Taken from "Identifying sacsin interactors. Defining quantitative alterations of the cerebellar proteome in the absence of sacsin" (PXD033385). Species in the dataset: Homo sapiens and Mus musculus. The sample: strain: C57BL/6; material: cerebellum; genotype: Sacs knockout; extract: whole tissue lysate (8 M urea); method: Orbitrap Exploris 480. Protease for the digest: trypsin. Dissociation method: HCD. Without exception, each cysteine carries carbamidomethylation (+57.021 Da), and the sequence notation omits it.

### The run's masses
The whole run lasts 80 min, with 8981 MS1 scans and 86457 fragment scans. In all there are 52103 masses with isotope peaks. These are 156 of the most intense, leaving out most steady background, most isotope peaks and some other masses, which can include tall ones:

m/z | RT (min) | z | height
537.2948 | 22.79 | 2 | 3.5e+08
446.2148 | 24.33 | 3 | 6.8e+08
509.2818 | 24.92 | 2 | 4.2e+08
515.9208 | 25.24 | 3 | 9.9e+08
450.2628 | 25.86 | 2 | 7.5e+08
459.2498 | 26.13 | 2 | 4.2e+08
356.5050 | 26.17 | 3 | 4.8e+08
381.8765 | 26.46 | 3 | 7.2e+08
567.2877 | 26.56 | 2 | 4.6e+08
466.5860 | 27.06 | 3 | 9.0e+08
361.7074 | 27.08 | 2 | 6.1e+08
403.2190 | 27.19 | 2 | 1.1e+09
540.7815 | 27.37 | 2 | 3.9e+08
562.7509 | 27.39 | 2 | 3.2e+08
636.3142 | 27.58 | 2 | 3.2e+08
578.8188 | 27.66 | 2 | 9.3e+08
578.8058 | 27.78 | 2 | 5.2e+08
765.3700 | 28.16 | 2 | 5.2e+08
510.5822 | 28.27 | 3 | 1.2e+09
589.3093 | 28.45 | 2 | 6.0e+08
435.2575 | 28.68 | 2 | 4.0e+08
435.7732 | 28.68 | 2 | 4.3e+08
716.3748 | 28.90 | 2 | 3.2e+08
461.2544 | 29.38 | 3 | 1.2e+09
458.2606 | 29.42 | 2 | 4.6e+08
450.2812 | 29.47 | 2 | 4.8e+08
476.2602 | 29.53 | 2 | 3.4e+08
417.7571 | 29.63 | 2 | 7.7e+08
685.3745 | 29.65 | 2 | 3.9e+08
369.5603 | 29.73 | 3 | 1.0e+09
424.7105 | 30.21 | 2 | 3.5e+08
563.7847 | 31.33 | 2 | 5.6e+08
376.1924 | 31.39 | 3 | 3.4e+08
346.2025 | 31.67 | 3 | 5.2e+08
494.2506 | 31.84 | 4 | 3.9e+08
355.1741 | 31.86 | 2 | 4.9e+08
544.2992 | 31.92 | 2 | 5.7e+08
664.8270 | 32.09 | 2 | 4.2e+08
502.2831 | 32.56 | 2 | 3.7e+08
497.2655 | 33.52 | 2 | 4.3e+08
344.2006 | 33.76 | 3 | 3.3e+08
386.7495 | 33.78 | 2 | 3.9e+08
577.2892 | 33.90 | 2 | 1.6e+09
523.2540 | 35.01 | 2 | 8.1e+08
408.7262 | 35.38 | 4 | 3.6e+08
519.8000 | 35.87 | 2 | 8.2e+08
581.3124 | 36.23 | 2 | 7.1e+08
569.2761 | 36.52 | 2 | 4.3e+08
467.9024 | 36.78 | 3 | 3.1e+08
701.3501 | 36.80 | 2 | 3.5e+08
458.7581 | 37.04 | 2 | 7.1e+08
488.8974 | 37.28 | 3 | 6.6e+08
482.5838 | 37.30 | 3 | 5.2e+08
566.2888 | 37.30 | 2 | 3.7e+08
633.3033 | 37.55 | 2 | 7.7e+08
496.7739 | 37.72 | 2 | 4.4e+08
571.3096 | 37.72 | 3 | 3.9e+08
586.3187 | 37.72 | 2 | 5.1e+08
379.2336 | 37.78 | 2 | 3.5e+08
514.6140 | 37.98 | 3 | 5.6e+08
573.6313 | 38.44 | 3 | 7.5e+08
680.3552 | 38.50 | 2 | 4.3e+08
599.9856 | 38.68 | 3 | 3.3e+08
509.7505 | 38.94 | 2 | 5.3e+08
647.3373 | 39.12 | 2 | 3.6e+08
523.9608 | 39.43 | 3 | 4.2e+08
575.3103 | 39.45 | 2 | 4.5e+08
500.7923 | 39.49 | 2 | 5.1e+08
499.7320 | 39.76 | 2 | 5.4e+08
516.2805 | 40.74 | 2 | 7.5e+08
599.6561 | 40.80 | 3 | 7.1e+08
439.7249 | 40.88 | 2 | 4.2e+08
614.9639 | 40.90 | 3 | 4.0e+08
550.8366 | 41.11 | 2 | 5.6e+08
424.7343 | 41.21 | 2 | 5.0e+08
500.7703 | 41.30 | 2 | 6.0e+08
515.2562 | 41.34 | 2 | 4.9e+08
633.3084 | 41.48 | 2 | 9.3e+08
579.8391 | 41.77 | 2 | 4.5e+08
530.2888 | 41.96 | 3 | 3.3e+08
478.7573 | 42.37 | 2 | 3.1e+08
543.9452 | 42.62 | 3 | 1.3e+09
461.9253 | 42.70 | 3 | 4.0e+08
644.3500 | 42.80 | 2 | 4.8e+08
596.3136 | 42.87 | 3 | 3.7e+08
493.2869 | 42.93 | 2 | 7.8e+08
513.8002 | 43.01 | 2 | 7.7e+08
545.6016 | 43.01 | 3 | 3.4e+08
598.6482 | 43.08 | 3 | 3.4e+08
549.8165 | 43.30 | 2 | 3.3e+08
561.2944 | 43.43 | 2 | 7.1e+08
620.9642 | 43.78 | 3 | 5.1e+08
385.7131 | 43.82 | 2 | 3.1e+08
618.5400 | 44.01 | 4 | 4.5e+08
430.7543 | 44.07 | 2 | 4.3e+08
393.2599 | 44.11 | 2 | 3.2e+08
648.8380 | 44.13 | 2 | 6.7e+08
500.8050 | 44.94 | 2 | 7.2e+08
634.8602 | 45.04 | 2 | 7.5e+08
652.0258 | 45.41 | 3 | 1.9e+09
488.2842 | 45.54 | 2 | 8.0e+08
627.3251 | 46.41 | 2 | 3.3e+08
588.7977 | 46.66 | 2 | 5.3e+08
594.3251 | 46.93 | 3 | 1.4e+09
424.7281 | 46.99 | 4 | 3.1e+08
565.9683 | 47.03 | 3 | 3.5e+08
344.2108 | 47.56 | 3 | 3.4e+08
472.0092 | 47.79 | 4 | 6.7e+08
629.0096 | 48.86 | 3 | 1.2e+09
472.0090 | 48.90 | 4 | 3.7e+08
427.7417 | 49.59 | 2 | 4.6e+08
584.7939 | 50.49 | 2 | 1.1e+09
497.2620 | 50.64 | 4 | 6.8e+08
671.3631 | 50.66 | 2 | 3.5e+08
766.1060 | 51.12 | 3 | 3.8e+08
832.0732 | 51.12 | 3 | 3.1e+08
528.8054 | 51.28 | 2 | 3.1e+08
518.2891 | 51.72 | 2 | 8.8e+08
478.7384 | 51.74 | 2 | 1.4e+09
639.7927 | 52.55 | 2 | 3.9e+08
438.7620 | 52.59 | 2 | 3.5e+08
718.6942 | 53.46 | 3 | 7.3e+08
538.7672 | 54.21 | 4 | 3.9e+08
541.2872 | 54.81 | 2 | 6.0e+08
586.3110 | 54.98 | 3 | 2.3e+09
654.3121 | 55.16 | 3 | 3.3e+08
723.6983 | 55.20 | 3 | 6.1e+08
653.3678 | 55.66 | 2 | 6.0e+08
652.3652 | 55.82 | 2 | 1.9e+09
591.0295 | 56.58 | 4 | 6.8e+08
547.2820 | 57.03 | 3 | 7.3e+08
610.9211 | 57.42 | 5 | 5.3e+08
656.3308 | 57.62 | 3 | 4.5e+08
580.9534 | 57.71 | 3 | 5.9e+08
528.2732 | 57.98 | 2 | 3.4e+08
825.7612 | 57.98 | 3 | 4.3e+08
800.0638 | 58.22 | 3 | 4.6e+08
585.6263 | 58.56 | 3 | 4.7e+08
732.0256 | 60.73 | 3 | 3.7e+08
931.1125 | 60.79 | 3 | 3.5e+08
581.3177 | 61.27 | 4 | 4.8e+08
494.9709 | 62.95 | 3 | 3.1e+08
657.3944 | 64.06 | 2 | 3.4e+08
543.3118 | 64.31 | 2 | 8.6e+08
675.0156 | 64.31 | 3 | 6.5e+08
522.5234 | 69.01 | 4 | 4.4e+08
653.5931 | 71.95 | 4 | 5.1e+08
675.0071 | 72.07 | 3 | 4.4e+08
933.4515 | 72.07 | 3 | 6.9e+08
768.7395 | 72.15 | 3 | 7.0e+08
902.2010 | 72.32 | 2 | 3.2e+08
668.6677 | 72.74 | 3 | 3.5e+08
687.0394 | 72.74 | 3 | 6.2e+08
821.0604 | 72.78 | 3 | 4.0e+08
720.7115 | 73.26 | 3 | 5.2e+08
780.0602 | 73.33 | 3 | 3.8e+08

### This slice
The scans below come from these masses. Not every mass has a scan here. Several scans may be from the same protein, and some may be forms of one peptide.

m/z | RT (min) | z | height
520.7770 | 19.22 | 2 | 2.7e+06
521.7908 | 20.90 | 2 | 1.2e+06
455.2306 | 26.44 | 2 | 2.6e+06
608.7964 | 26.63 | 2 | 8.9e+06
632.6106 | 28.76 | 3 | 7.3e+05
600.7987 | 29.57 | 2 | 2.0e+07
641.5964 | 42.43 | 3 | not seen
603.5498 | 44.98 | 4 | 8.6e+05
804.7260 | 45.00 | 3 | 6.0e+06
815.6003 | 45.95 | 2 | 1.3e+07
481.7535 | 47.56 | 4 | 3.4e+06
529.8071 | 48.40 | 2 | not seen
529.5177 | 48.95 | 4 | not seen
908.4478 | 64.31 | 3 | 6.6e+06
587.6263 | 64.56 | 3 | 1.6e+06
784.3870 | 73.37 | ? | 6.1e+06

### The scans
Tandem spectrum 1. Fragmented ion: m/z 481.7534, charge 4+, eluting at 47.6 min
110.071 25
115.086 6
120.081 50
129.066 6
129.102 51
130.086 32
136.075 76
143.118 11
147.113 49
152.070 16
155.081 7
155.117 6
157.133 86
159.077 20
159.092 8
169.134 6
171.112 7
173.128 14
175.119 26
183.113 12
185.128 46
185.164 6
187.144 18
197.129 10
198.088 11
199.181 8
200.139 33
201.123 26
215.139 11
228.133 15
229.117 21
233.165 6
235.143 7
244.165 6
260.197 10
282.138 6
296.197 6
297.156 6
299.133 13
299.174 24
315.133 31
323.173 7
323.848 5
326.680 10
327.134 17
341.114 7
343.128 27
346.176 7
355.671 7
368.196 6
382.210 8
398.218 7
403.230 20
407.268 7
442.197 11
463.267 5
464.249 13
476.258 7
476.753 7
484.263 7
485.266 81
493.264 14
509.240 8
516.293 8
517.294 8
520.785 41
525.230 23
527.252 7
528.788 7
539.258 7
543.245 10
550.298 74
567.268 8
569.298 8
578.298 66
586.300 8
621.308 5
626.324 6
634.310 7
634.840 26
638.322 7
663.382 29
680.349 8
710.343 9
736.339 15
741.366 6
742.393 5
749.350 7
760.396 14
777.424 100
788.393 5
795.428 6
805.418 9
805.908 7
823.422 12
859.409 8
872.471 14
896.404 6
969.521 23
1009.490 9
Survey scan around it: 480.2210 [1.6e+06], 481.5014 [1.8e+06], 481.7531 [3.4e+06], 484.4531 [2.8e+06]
Best hit: unknown

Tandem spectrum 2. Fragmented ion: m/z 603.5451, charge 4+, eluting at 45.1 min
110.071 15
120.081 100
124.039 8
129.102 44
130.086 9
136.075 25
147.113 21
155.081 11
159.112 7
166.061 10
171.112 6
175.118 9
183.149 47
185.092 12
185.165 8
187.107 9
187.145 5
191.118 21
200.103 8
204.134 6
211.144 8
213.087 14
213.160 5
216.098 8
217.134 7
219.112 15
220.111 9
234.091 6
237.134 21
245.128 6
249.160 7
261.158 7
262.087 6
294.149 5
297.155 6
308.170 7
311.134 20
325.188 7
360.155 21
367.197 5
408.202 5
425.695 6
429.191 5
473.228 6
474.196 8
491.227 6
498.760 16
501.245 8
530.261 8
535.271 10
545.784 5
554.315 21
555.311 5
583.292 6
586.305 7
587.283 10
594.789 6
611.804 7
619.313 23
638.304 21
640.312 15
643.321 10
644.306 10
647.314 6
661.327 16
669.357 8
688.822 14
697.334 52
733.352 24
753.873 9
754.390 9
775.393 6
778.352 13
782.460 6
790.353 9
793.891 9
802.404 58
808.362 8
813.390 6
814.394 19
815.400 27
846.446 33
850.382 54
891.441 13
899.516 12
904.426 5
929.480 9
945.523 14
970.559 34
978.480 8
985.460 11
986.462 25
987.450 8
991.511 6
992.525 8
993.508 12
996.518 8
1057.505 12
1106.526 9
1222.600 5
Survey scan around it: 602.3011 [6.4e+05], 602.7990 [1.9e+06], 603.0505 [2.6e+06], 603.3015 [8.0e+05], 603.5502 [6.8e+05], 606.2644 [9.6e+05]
Best hit: QAQYLGM[Oxidation]PINGPFKPDHYRY
ID confidence: secure
Protein: Adenosylhomocysteinase (Ahcy, P50247)
Interpreted peaks: 110.07 Imm-H; 120.08 Imm-F; 136.08 Imm-Y; 200.10 b2; 311.13 b3-17; 325.19 internal PIN; 408.20 y9(3+); 425.70 y6(2+); 474.20 b4-17; 491.23 b4; 501.25 y3; 535.27 y13(3+); 586.31 b5-18; 587.28 b5-17; 611.80 y9(2+); 638.30 y4; 640.31 y10(2+); 643.32 b6-18; 644.31 b6-17; 661.33 b6; 688.82 y11-17(2+); 697.33 y11(2+); 753.87 y12(2+); 790.35 b7-18; 793.89 y13-17(2+); 802.40 y13(2+); 808.36 b7; 850.38 y6; 904.43 y15(2+); 978.48 y7; 1106.53 y18(2+); 1222.60 y9

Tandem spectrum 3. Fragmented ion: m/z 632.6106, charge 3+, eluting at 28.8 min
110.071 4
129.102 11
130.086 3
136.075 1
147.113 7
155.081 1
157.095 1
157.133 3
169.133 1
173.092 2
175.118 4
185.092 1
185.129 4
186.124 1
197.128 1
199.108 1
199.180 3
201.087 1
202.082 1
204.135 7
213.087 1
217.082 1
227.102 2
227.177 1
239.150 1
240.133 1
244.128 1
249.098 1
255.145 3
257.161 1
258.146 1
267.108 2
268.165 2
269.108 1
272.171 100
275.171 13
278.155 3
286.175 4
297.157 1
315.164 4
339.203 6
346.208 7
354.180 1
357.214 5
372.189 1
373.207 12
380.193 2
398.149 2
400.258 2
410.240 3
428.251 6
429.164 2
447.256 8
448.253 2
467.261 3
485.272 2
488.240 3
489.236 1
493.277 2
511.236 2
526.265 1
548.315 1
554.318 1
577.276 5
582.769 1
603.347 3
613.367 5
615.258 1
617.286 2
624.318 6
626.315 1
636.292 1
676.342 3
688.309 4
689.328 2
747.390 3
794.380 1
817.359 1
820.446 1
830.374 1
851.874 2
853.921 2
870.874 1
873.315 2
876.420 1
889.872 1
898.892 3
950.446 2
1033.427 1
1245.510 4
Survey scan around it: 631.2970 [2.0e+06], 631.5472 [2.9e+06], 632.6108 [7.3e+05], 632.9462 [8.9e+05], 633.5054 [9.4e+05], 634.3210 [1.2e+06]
Best hit: VGCDREDSTEAVECLR
ID confidence: probable
Protein: Neuroligin-2 (Nlgn2, Q69ZK9)
Interpreted peaks: 129.10 a2; 157.10 b2; 175.12 y1; 489.24 y8(2+); 577.28 y4; 676.34 y5; 747.39 y6; 876.42 y7; 889.87 y15-18(2+); 898.89 y15(2+)

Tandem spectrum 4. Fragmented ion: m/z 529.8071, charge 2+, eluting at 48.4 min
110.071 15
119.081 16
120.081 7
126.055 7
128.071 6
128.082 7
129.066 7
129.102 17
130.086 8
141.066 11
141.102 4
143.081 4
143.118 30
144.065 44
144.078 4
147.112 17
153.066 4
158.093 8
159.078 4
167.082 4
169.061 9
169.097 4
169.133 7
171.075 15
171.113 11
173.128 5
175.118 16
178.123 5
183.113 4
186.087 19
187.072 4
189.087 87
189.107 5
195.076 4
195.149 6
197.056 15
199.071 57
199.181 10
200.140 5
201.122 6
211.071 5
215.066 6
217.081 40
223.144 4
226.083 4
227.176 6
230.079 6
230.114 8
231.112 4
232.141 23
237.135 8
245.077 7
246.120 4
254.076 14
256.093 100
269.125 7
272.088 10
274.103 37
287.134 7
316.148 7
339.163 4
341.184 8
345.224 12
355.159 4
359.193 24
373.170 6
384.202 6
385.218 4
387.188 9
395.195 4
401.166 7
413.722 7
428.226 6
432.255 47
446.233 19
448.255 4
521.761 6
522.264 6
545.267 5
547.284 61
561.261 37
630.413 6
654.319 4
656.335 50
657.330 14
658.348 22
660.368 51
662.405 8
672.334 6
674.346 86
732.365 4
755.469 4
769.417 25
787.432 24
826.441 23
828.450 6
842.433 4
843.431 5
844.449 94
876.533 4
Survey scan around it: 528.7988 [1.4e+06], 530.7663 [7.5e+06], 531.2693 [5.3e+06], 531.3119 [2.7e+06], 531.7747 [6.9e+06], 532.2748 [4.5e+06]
Best hit: no reliable match

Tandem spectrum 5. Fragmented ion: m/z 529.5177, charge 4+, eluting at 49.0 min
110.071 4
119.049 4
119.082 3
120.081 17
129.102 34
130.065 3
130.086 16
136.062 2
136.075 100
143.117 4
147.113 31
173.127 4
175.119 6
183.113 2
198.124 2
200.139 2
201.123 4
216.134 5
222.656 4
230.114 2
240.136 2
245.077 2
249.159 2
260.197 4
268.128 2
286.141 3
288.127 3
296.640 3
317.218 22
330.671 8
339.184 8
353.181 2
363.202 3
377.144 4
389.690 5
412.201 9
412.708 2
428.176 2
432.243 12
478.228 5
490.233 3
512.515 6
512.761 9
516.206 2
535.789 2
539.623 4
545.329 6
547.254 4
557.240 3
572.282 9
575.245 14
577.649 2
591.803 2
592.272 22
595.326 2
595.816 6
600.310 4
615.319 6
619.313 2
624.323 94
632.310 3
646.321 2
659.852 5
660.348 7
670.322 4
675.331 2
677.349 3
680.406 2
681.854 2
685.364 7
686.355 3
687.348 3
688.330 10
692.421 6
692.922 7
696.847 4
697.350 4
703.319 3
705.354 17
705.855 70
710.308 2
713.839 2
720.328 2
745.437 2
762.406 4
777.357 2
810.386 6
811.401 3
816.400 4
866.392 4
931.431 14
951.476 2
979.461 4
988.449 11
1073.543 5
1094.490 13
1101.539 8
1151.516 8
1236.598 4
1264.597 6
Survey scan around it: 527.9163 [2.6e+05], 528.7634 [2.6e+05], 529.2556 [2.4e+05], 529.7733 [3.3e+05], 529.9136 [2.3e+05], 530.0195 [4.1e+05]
Best hit: SKFDNLYGCRESLIDGIK
ID confidence: secure
Protein: Adenosylhomocysteinase (Ahcy, P50247)
Interpreted peaks: 120.08 Imm-F; 129.10 y1-18; 130.09 y1-17; 136.08 Imm-Y; 147.11 y1; 173.13 internal SL-28; 183.11 internal SL-18; 198.12 b2-18; 201.12 internal SL; 216.13 b2; 260.20 y2; 286.14 internal IDG; 288.13 b5-17(2+); 296.64 b5(2+); 317.22 y3; 353.18 b6(2+); 363.20 b3; 377.14 internal FDN; 432.24 y4; 478.23 b4; 545.33 y5; 575.25 b5-17; 592.27 b5; 595.82 y10(2+); 615.32 y11-18(2+); 624.32 y11(2+); 687.35 b6-18; 688.33 b6-17; 696.85 y12-18(2+); 697.35 y12-18(2+) 13C; 705.35 b6; 705.86 y12(2+); 720.33 b12-18(2+); 745.44 y7; 777.36 b13-17(2+)

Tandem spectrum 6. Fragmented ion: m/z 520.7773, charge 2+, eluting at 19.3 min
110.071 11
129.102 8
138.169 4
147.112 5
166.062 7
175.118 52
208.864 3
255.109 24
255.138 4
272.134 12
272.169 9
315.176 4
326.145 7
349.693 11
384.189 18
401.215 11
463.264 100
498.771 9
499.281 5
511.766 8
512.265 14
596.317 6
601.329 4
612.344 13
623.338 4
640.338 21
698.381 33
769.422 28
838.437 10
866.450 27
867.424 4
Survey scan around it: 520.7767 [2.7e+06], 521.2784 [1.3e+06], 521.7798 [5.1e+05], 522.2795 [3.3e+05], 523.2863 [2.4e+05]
Best hit: DRAPTVPER
ID confidence: secure
Protein: Microtubule-associated protein 6 (Map6, Q7TSJ2)
Interpreted peaks: 175.12 y1; 255.11 b2-17; 272.13 b2; 315.18 a3; 326.15 b3-17; 349.69 y6(2+); 384.19 y3-17; 401.22 y3; 463.26 y8(2+); 511.77 prec-18(2+); 512.27 prec-17(2+); 601.33 y5; 612.34 a6; 640.34 b6; 698.38 y6; 769.42 y7

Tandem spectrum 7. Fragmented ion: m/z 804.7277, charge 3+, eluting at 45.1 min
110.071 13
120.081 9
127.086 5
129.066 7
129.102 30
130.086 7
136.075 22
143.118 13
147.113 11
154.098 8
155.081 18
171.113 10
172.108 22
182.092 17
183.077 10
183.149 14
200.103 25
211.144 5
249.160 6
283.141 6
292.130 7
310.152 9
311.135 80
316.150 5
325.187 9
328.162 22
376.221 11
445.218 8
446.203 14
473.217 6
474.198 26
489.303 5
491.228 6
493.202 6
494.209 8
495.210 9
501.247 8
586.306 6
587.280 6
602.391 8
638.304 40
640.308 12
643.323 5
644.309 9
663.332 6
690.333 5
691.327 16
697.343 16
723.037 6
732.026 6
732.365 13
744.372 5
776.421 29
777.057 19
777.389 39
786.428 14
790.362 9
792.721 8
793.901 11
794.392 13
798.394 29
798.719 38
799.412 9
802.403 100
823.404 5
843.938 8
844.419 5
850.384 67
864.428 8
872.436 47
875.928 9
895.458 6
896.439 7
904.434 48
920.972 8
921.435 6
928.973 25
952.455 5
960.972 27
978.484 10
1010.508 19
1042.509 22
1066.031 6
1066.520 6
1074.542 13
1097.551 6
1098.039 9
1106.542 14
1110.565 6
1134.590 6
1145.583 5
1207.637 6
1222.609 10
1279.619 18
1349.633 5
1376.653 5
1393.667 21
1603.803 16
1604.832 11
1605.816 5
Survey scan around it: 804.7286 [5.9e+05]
Best hit: QAQYLGM[Oxidation]PINGPFKPDHYRY isolated at M+1
ID confidence: secure
Protein: Adenosylhomocysteinase (Ahcy, P50247)
Interpreted peaks: 110.07 Imm-H; 120.08 Imm-F; 127.09 internal GP-28; 136.08 Imm-Y; 143.12 internal LG-28; 155.08 internal GP; 171.11 internal LG; 172.11 a2; 182.09 b2-18; 183.08 b2-17; 183.15 internal PI-28; 200.10 b2; 211.14 internal PI; 292.13 internal QY; 310.15 b3-18; 311.14 b3-17; 325.19 internal PIN; 328.16 b3; 473.22 b4-18; 474.20 b4-17; 491.23 b4; 501.25 y3; 586.31 b5-18; 587.28 b5-17; 638.30 y4; 640.31 y10(2+); 643.32 b6-18; 644.31 b6-17; 697.34 y11(2+); 744.37 b7-64; 790.36 b7-18; 793.90 y13-17(2+); 798.39 prec-18(3+); 798.72 prec-17(3+); 802.40 y13(2+); 850.38 y6; 872.44 y15-64(2+); 875.93 y14(2+); 904.43 y15(2+); 928.97 y16-64(2+); 952.46 y16-17(2+); 960.97 y16(2+); 978.48 y7; 1010.51 y17-64(2+); 1042.51 y17(2+); 1074.54 y18-64(2+); 1097.55 y18-18(2+); 1098.04 y18-17(2+); 1106.54 y18(2+); 1222.61 y9; 1279.62 y10; 1376.65 y11-17; 1393.67 y11; 1603.80 y13

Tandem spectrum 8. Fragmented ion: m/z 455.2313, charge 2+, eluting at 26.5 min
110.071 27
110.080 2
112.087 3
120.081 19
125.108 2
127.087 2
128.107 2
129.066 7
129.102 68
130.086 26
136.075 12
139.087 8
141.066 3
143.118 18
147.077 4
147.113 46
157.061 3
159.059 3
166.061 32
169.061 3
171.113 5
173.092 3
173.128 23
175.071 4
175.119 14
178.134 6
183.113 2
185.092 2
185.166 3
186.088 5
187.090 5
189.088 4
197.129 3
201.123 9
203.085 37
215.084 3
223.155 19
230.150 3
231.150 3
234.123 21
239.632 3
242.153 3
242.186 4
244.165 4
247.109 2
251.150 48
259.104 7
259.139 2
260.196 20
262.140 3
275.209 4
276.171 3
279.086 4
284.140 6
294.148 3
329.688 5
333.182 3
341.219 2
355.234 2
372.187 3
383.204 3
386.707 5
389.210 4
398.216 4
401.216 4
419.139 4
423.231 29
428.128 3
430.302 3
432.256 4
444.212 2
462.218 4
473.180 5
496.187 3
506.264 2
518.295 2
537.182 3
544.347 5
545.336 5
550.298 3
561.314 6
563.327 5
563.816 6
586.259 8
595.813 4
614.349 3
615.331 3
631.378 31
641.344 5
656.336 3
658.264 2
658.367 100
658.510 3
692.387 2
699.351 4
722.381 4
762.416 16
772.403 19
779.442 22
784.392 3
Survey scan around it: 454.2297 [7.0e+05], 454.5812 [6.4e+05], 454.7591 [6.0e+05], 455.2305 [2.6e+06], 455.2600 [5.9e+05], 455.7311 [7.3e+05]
Best hit: M[Oxidation]MSNGILK
ID confidence: secure
Protein: Adenosylhomocysteinase (Ahcy, P50247)
Interpreted peaks: 129.10 y1-18; 130.09 y1-17; 147.11 y1; 215.08 b2-64; 242.19 y2-18; 260.20 y2; 279.09 b2; 423.23 prec-64(2+); 430.30 y4; 473.18 b5-64; 537.18 b5; 544.35 y5; 614.35 y6-17; 631.38 y6; 699.35 b7-64; 762.42 y7

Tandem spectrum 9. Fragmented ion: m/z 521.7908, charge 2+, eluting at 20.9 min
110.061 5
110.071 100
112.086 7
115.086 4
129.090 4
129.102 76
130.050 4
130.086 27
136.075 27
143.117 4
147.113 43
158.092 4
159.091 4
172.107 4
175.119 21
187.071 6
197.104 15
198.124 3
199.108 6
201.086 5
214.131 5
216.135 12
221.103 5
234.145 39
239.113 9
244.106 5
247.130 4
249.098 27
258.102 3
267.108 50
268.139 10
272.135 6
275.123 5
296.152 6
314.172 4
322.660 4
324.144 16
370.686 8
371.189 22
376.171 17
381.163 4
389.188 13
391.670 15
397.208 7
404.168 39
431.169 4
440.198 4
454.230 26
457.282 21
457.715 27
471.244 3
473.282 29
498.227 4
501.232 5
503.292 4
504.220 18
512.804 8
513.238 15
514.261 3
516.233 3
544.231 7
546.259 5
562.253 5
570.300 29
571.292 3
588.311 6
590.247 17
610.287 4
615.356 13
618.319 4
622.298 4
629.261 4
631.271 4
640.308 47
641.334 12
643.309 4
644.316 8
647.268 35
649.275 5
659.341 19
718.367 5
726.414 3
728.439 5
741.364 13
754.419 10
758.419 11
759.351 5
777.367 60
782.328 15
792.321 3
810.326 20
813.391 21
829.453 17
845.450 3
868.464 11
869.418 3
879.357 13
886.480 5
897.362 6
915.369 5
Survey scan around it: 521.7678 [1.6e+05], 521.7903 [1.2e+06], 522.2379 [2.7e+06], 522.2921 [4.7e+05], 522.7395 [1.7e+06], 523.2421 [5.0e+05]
Best hit: GRAVADALNR
ID confidence: secure
Protein: Microtubule-associated protein 6 (Map6, Q7TSJ2)
Interpreted peaks: 112.09 Imm-R-17; 158.09 y1-17; 175.12 y1; 197.10 b2-17; 214.13 b2; 268.14 b3-17; 272.14 y2-17; 473.28 y4; 570.30 b6; 571.29 y5-17; 588.31 y5; 641.33 b7; 659.34 y6; 754.42 b8; 758.42 y7; 829.45 y8; 868.46 b9

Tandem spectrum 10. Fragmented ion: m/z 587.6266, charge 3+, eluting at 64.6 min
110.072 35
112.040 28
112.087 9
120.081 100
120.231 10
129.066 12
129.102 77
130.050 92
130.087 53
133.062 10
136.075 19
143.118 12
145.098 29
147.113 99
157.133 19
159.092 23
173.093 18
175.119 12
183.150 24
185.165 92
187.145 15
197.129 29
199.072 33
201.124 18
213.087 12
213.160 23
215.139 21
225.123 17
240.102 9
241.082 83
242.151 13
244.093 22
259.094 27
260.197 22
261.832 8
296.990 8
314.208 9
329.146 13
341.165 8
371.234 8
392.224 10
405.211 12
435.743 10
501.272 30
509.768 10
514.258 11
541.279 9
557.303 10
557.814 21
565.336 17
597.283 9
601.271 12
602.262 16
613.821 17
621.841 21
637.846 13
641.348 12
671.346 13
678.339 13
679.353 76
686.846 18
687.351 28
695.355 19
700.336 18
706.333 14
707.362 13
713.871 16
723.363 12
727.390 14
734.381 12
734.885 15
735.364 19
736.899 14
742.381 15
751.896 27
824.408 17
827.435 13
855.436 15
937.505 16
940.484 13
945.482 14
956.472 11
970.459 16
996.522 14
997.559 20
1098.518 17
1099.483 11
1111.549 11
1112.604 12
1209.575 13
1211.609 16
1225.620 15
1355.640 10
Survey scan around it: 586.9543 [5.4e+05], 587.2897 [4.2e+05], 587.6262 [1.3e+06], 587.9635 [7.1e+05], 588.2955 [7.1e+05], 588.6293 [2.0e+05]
Best hit: no peptide assigned

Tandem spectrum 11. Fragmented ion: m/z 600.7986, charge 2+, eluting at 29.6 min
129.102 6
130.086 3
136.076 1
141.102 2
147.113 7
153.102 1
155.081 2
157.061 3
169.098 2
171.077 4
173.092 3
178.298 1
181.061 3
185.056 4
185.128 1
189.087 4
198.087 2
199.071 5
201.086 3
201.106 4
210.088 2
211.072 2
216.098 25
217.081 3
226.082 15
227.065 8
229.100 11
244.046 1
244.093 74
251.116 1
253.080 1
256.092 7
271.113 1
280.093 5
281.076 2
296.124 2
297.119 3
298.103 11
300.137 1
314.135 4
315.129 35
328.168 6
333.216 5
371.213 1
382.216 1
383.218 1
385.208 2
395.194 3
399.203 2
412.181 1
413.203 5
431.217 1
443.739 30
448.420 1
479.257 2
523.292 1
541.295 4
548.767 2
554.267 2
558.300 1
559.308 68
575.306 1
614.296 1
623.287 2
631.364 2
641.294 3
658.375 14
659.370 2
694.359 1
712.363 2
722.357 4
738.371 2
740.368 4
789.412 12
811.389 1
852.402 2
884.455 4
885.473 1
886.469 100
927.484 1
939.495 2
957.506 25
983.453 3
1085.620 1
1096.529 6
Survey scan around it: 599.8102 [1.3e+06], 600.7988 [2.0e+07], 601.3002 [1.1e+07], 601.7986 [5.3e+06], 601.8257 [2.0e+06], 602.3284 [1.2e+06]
Best hit: NEAPMVPESVK
ID confidence: secure
Protein: Microtubule-associated protein 6 (Map6, Q7TSJ2)
Interpreted peaks: 129.10 y1-18; 130.09 y1-17; 141.10 internal AP-28; 147.11 y1; 169.10 internal AP; 173.09 internal EA-28; 201.09 internal EA; 201.11 internal PM-28; 216.10 a2; 226.08 b2-18; 227.07 b2-17; 229.10 internal PM; 244.09 b2; 296.12 internal PES-18; 297.12 b3-18; 298.10 b3-17; 300.14 internal APM; 314.14 internal PES; 315.13 b3; 328.17 internal PMV; 333.22 y3; 399.20 internal APMV; 412.18 b4; 413.20 internal VPES; 443.74 y8(2+); 479.26 y9(2+); 541.30 y5-18; 554.27 internal PMVPE; 559.31 y5; 641.29 internal PMVPES; 658.38 y6; 789.41 y7; 886.47 y8; 939.50 y9-18; 957.51 y9
Probable co-eluting peptide: SEMNYIEGEK (2+, m/z 600.27): 217.08 b2; 575.31 y5; 738.37 y6; 852.40 y7; 983.45 y8

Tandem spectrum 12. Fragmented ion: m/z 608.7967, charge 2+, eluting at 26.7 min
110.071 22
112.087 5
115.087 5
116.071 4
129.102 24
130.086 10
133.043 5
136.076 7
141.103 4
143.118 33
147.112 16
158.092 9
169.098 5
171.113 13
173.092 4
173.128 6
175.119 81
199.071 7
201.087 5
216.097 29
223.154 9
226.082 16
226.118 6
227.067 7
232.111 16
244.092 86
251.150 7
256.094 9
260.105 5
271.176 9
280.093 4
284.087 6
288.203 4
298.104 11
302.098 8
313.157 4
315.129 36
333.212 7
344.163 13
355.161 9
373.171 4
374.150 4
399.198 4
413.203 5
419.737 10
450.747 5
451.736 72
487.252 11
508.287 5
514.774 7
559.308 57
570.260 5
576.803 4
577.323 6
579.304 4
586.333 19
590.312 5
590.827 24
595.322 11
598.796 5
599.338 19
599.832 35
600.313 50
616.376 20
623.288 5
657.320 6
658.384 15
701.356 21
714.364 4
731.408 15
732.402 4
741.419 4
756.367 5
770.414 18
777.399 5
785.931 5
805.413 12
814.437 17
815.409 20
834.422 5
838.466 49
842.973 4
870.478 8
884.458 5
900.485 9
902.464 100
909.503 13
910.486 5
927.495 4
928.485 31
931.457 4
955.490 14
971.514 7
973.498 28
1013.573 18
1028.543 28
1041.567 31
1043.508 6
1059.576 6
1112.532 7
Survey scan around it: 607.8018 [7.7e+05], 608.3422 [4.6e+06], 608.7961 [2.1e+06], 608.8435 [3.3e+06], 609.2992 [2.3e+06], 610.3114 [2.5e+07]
Compared with scan 11, this peptide measures about 16.00 Da heavier. The peaks in common include scan 11's b2, b3, y1, y3 and y5. Moved by the same mass, divided by the ion's charge: that scan's y7 to 805.41, y8 to 902.46, y8(2+) to 451.74, y9 to 973.50, y9(2+) to 487.25.
Best hit: NEAPM[Oxidation]VPESVK
ID confidence: secure
Protein: Microtubule-associated protein 6 (Map6, Q7TSJ2)
Interpreted peaks: 129.10 y1-18; 130.09 y1-17; 147.11 y1; 216.10 a2; 226.08 b2-18; 227.07 b2-17; 244.09 b2; 298.10 b3-17; 315.13 b3; 333.21 y3; 344.16 internal PM[Oxidation]V; 413.20 internal VPES; 419.74 y8-64(2+); 451.74 y8(2+); 487.25 y9(2+); 559.31 y5; 570.26 internal PM[Oxidation]VPE; 805.41 y7; 838.47 y8-64; 884.46 y8-18; 902.46 y8; 909.50 y9-64; 955.49 y9-18; 973.50 y9

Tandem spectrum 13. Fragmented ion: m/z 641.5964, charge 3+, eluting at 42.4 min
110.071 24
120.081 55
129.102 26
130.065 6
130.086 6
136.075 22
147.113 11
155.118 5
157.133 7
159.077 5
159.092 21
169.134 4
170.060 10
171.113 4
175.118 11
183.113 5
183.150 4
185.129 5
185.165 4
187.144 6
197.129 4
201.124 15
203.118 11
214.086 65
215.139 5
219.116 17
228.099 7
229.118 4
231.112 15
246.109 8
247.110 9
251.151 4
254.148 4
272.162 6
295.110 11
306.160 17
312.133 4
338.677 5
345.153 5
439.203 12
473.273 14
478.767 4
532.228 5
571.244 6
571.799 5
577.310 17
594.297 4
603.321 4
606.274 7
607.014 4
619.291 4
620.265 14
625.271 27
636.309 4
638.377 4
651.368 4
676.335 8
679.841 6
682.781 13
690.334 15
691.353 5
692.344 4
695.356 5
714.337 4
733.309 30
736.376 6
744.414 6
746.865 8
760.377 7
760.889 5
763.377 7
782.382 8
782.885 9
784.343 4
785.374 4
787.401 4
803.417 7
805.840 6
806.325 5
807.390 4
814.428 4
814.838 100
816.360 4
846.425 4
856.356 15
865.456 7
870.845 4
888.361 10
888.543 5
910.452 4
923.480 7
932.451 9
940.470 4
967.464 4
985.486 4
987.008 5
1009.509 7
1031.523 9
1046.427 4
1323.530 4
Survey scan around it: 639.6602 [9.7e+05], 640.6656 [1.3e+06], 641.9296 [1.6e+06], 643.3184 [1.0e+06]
Best hit: FM[Oxidation]YTDWADRDNGEMR
ID confidence: secure
Protein: Neuroligin-2 (Nlgn2, Q69ZK9)
Interpreted peaks: 120.08 Imm-F; 136.08 Imm-Y; 159.09 Imm-W; 175.12 y1; 231.11 b2-64; 295.11 b2; 306.16 y2; 439.20 y7(2+); 532.23 y9(2+); 606.27 y5; 620.27 prec-64(3+); 625.27 y10(2+); 682.78 y11(2+); 733.31 y12(2+); 805.84 y13-18(2+); 806.33 y13-17(2+); 814.84 y13(2+); 856.36 y14-64(2+); 888.36 y14(2+); 1046.43 y9-17

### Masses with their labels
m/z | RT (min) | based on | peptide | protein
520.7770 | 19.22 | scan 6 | DRAPTVPER | Map6
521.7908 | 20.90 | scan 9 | GRAVADALNR | Map6
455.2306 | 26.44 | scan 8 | M[Oxidation]MSNGILK | Ahcy
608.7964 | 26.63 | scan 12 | NEAPM[Oxidation]VPESVK | Map6
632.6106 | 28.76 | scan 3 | VGCDREDSTEAVECLR | Nlgn2
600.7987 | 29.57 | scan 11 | NEAPMVPESVK | Map6
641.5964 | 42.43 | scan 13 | FM[Oxidation]YTDWADRDNGEMR | Nlgn2
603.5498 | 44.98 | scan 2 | QAQYLGM[Oxidation]PINGPFKPDHYRY | Ahcy
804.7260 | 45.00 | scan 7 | QAQYLGM[Oxidation]PINGPFKPDHYRY isolated at M+1 | Ahcy
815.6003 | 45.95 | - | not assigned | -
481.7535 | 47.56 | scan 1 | not assigned | -
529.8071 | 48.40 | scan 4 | not assigned | -
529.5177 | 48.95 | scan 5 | SKFDNLYGCRESLIDGIK | Ahcy
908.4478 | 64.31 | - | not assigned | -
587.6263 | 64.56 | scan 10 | not assigned | -
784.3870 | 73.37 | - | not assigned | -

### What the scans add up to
- Scans 2, 5, 7 and 8: 3 peptides of Adenosylhomocysteinase (Ahcy, P50247). These scans cover residues 167-174, 187-204 and 413-432 of its 432 residues.
- Scans 3 and 13: 2 peptides of Neuroligin-2 (Nlgn2, Q69ZK9). These scans cover residues 315-330 and 433-447 of its 836 residues.
- Scans 6, 9, 11 and 12: 3 peptides of Microtubule-associated protein 6 (Map6, Q7TSJ2). These scans cover residues 407-416, 729-737 and 751-761 of its 906 residues.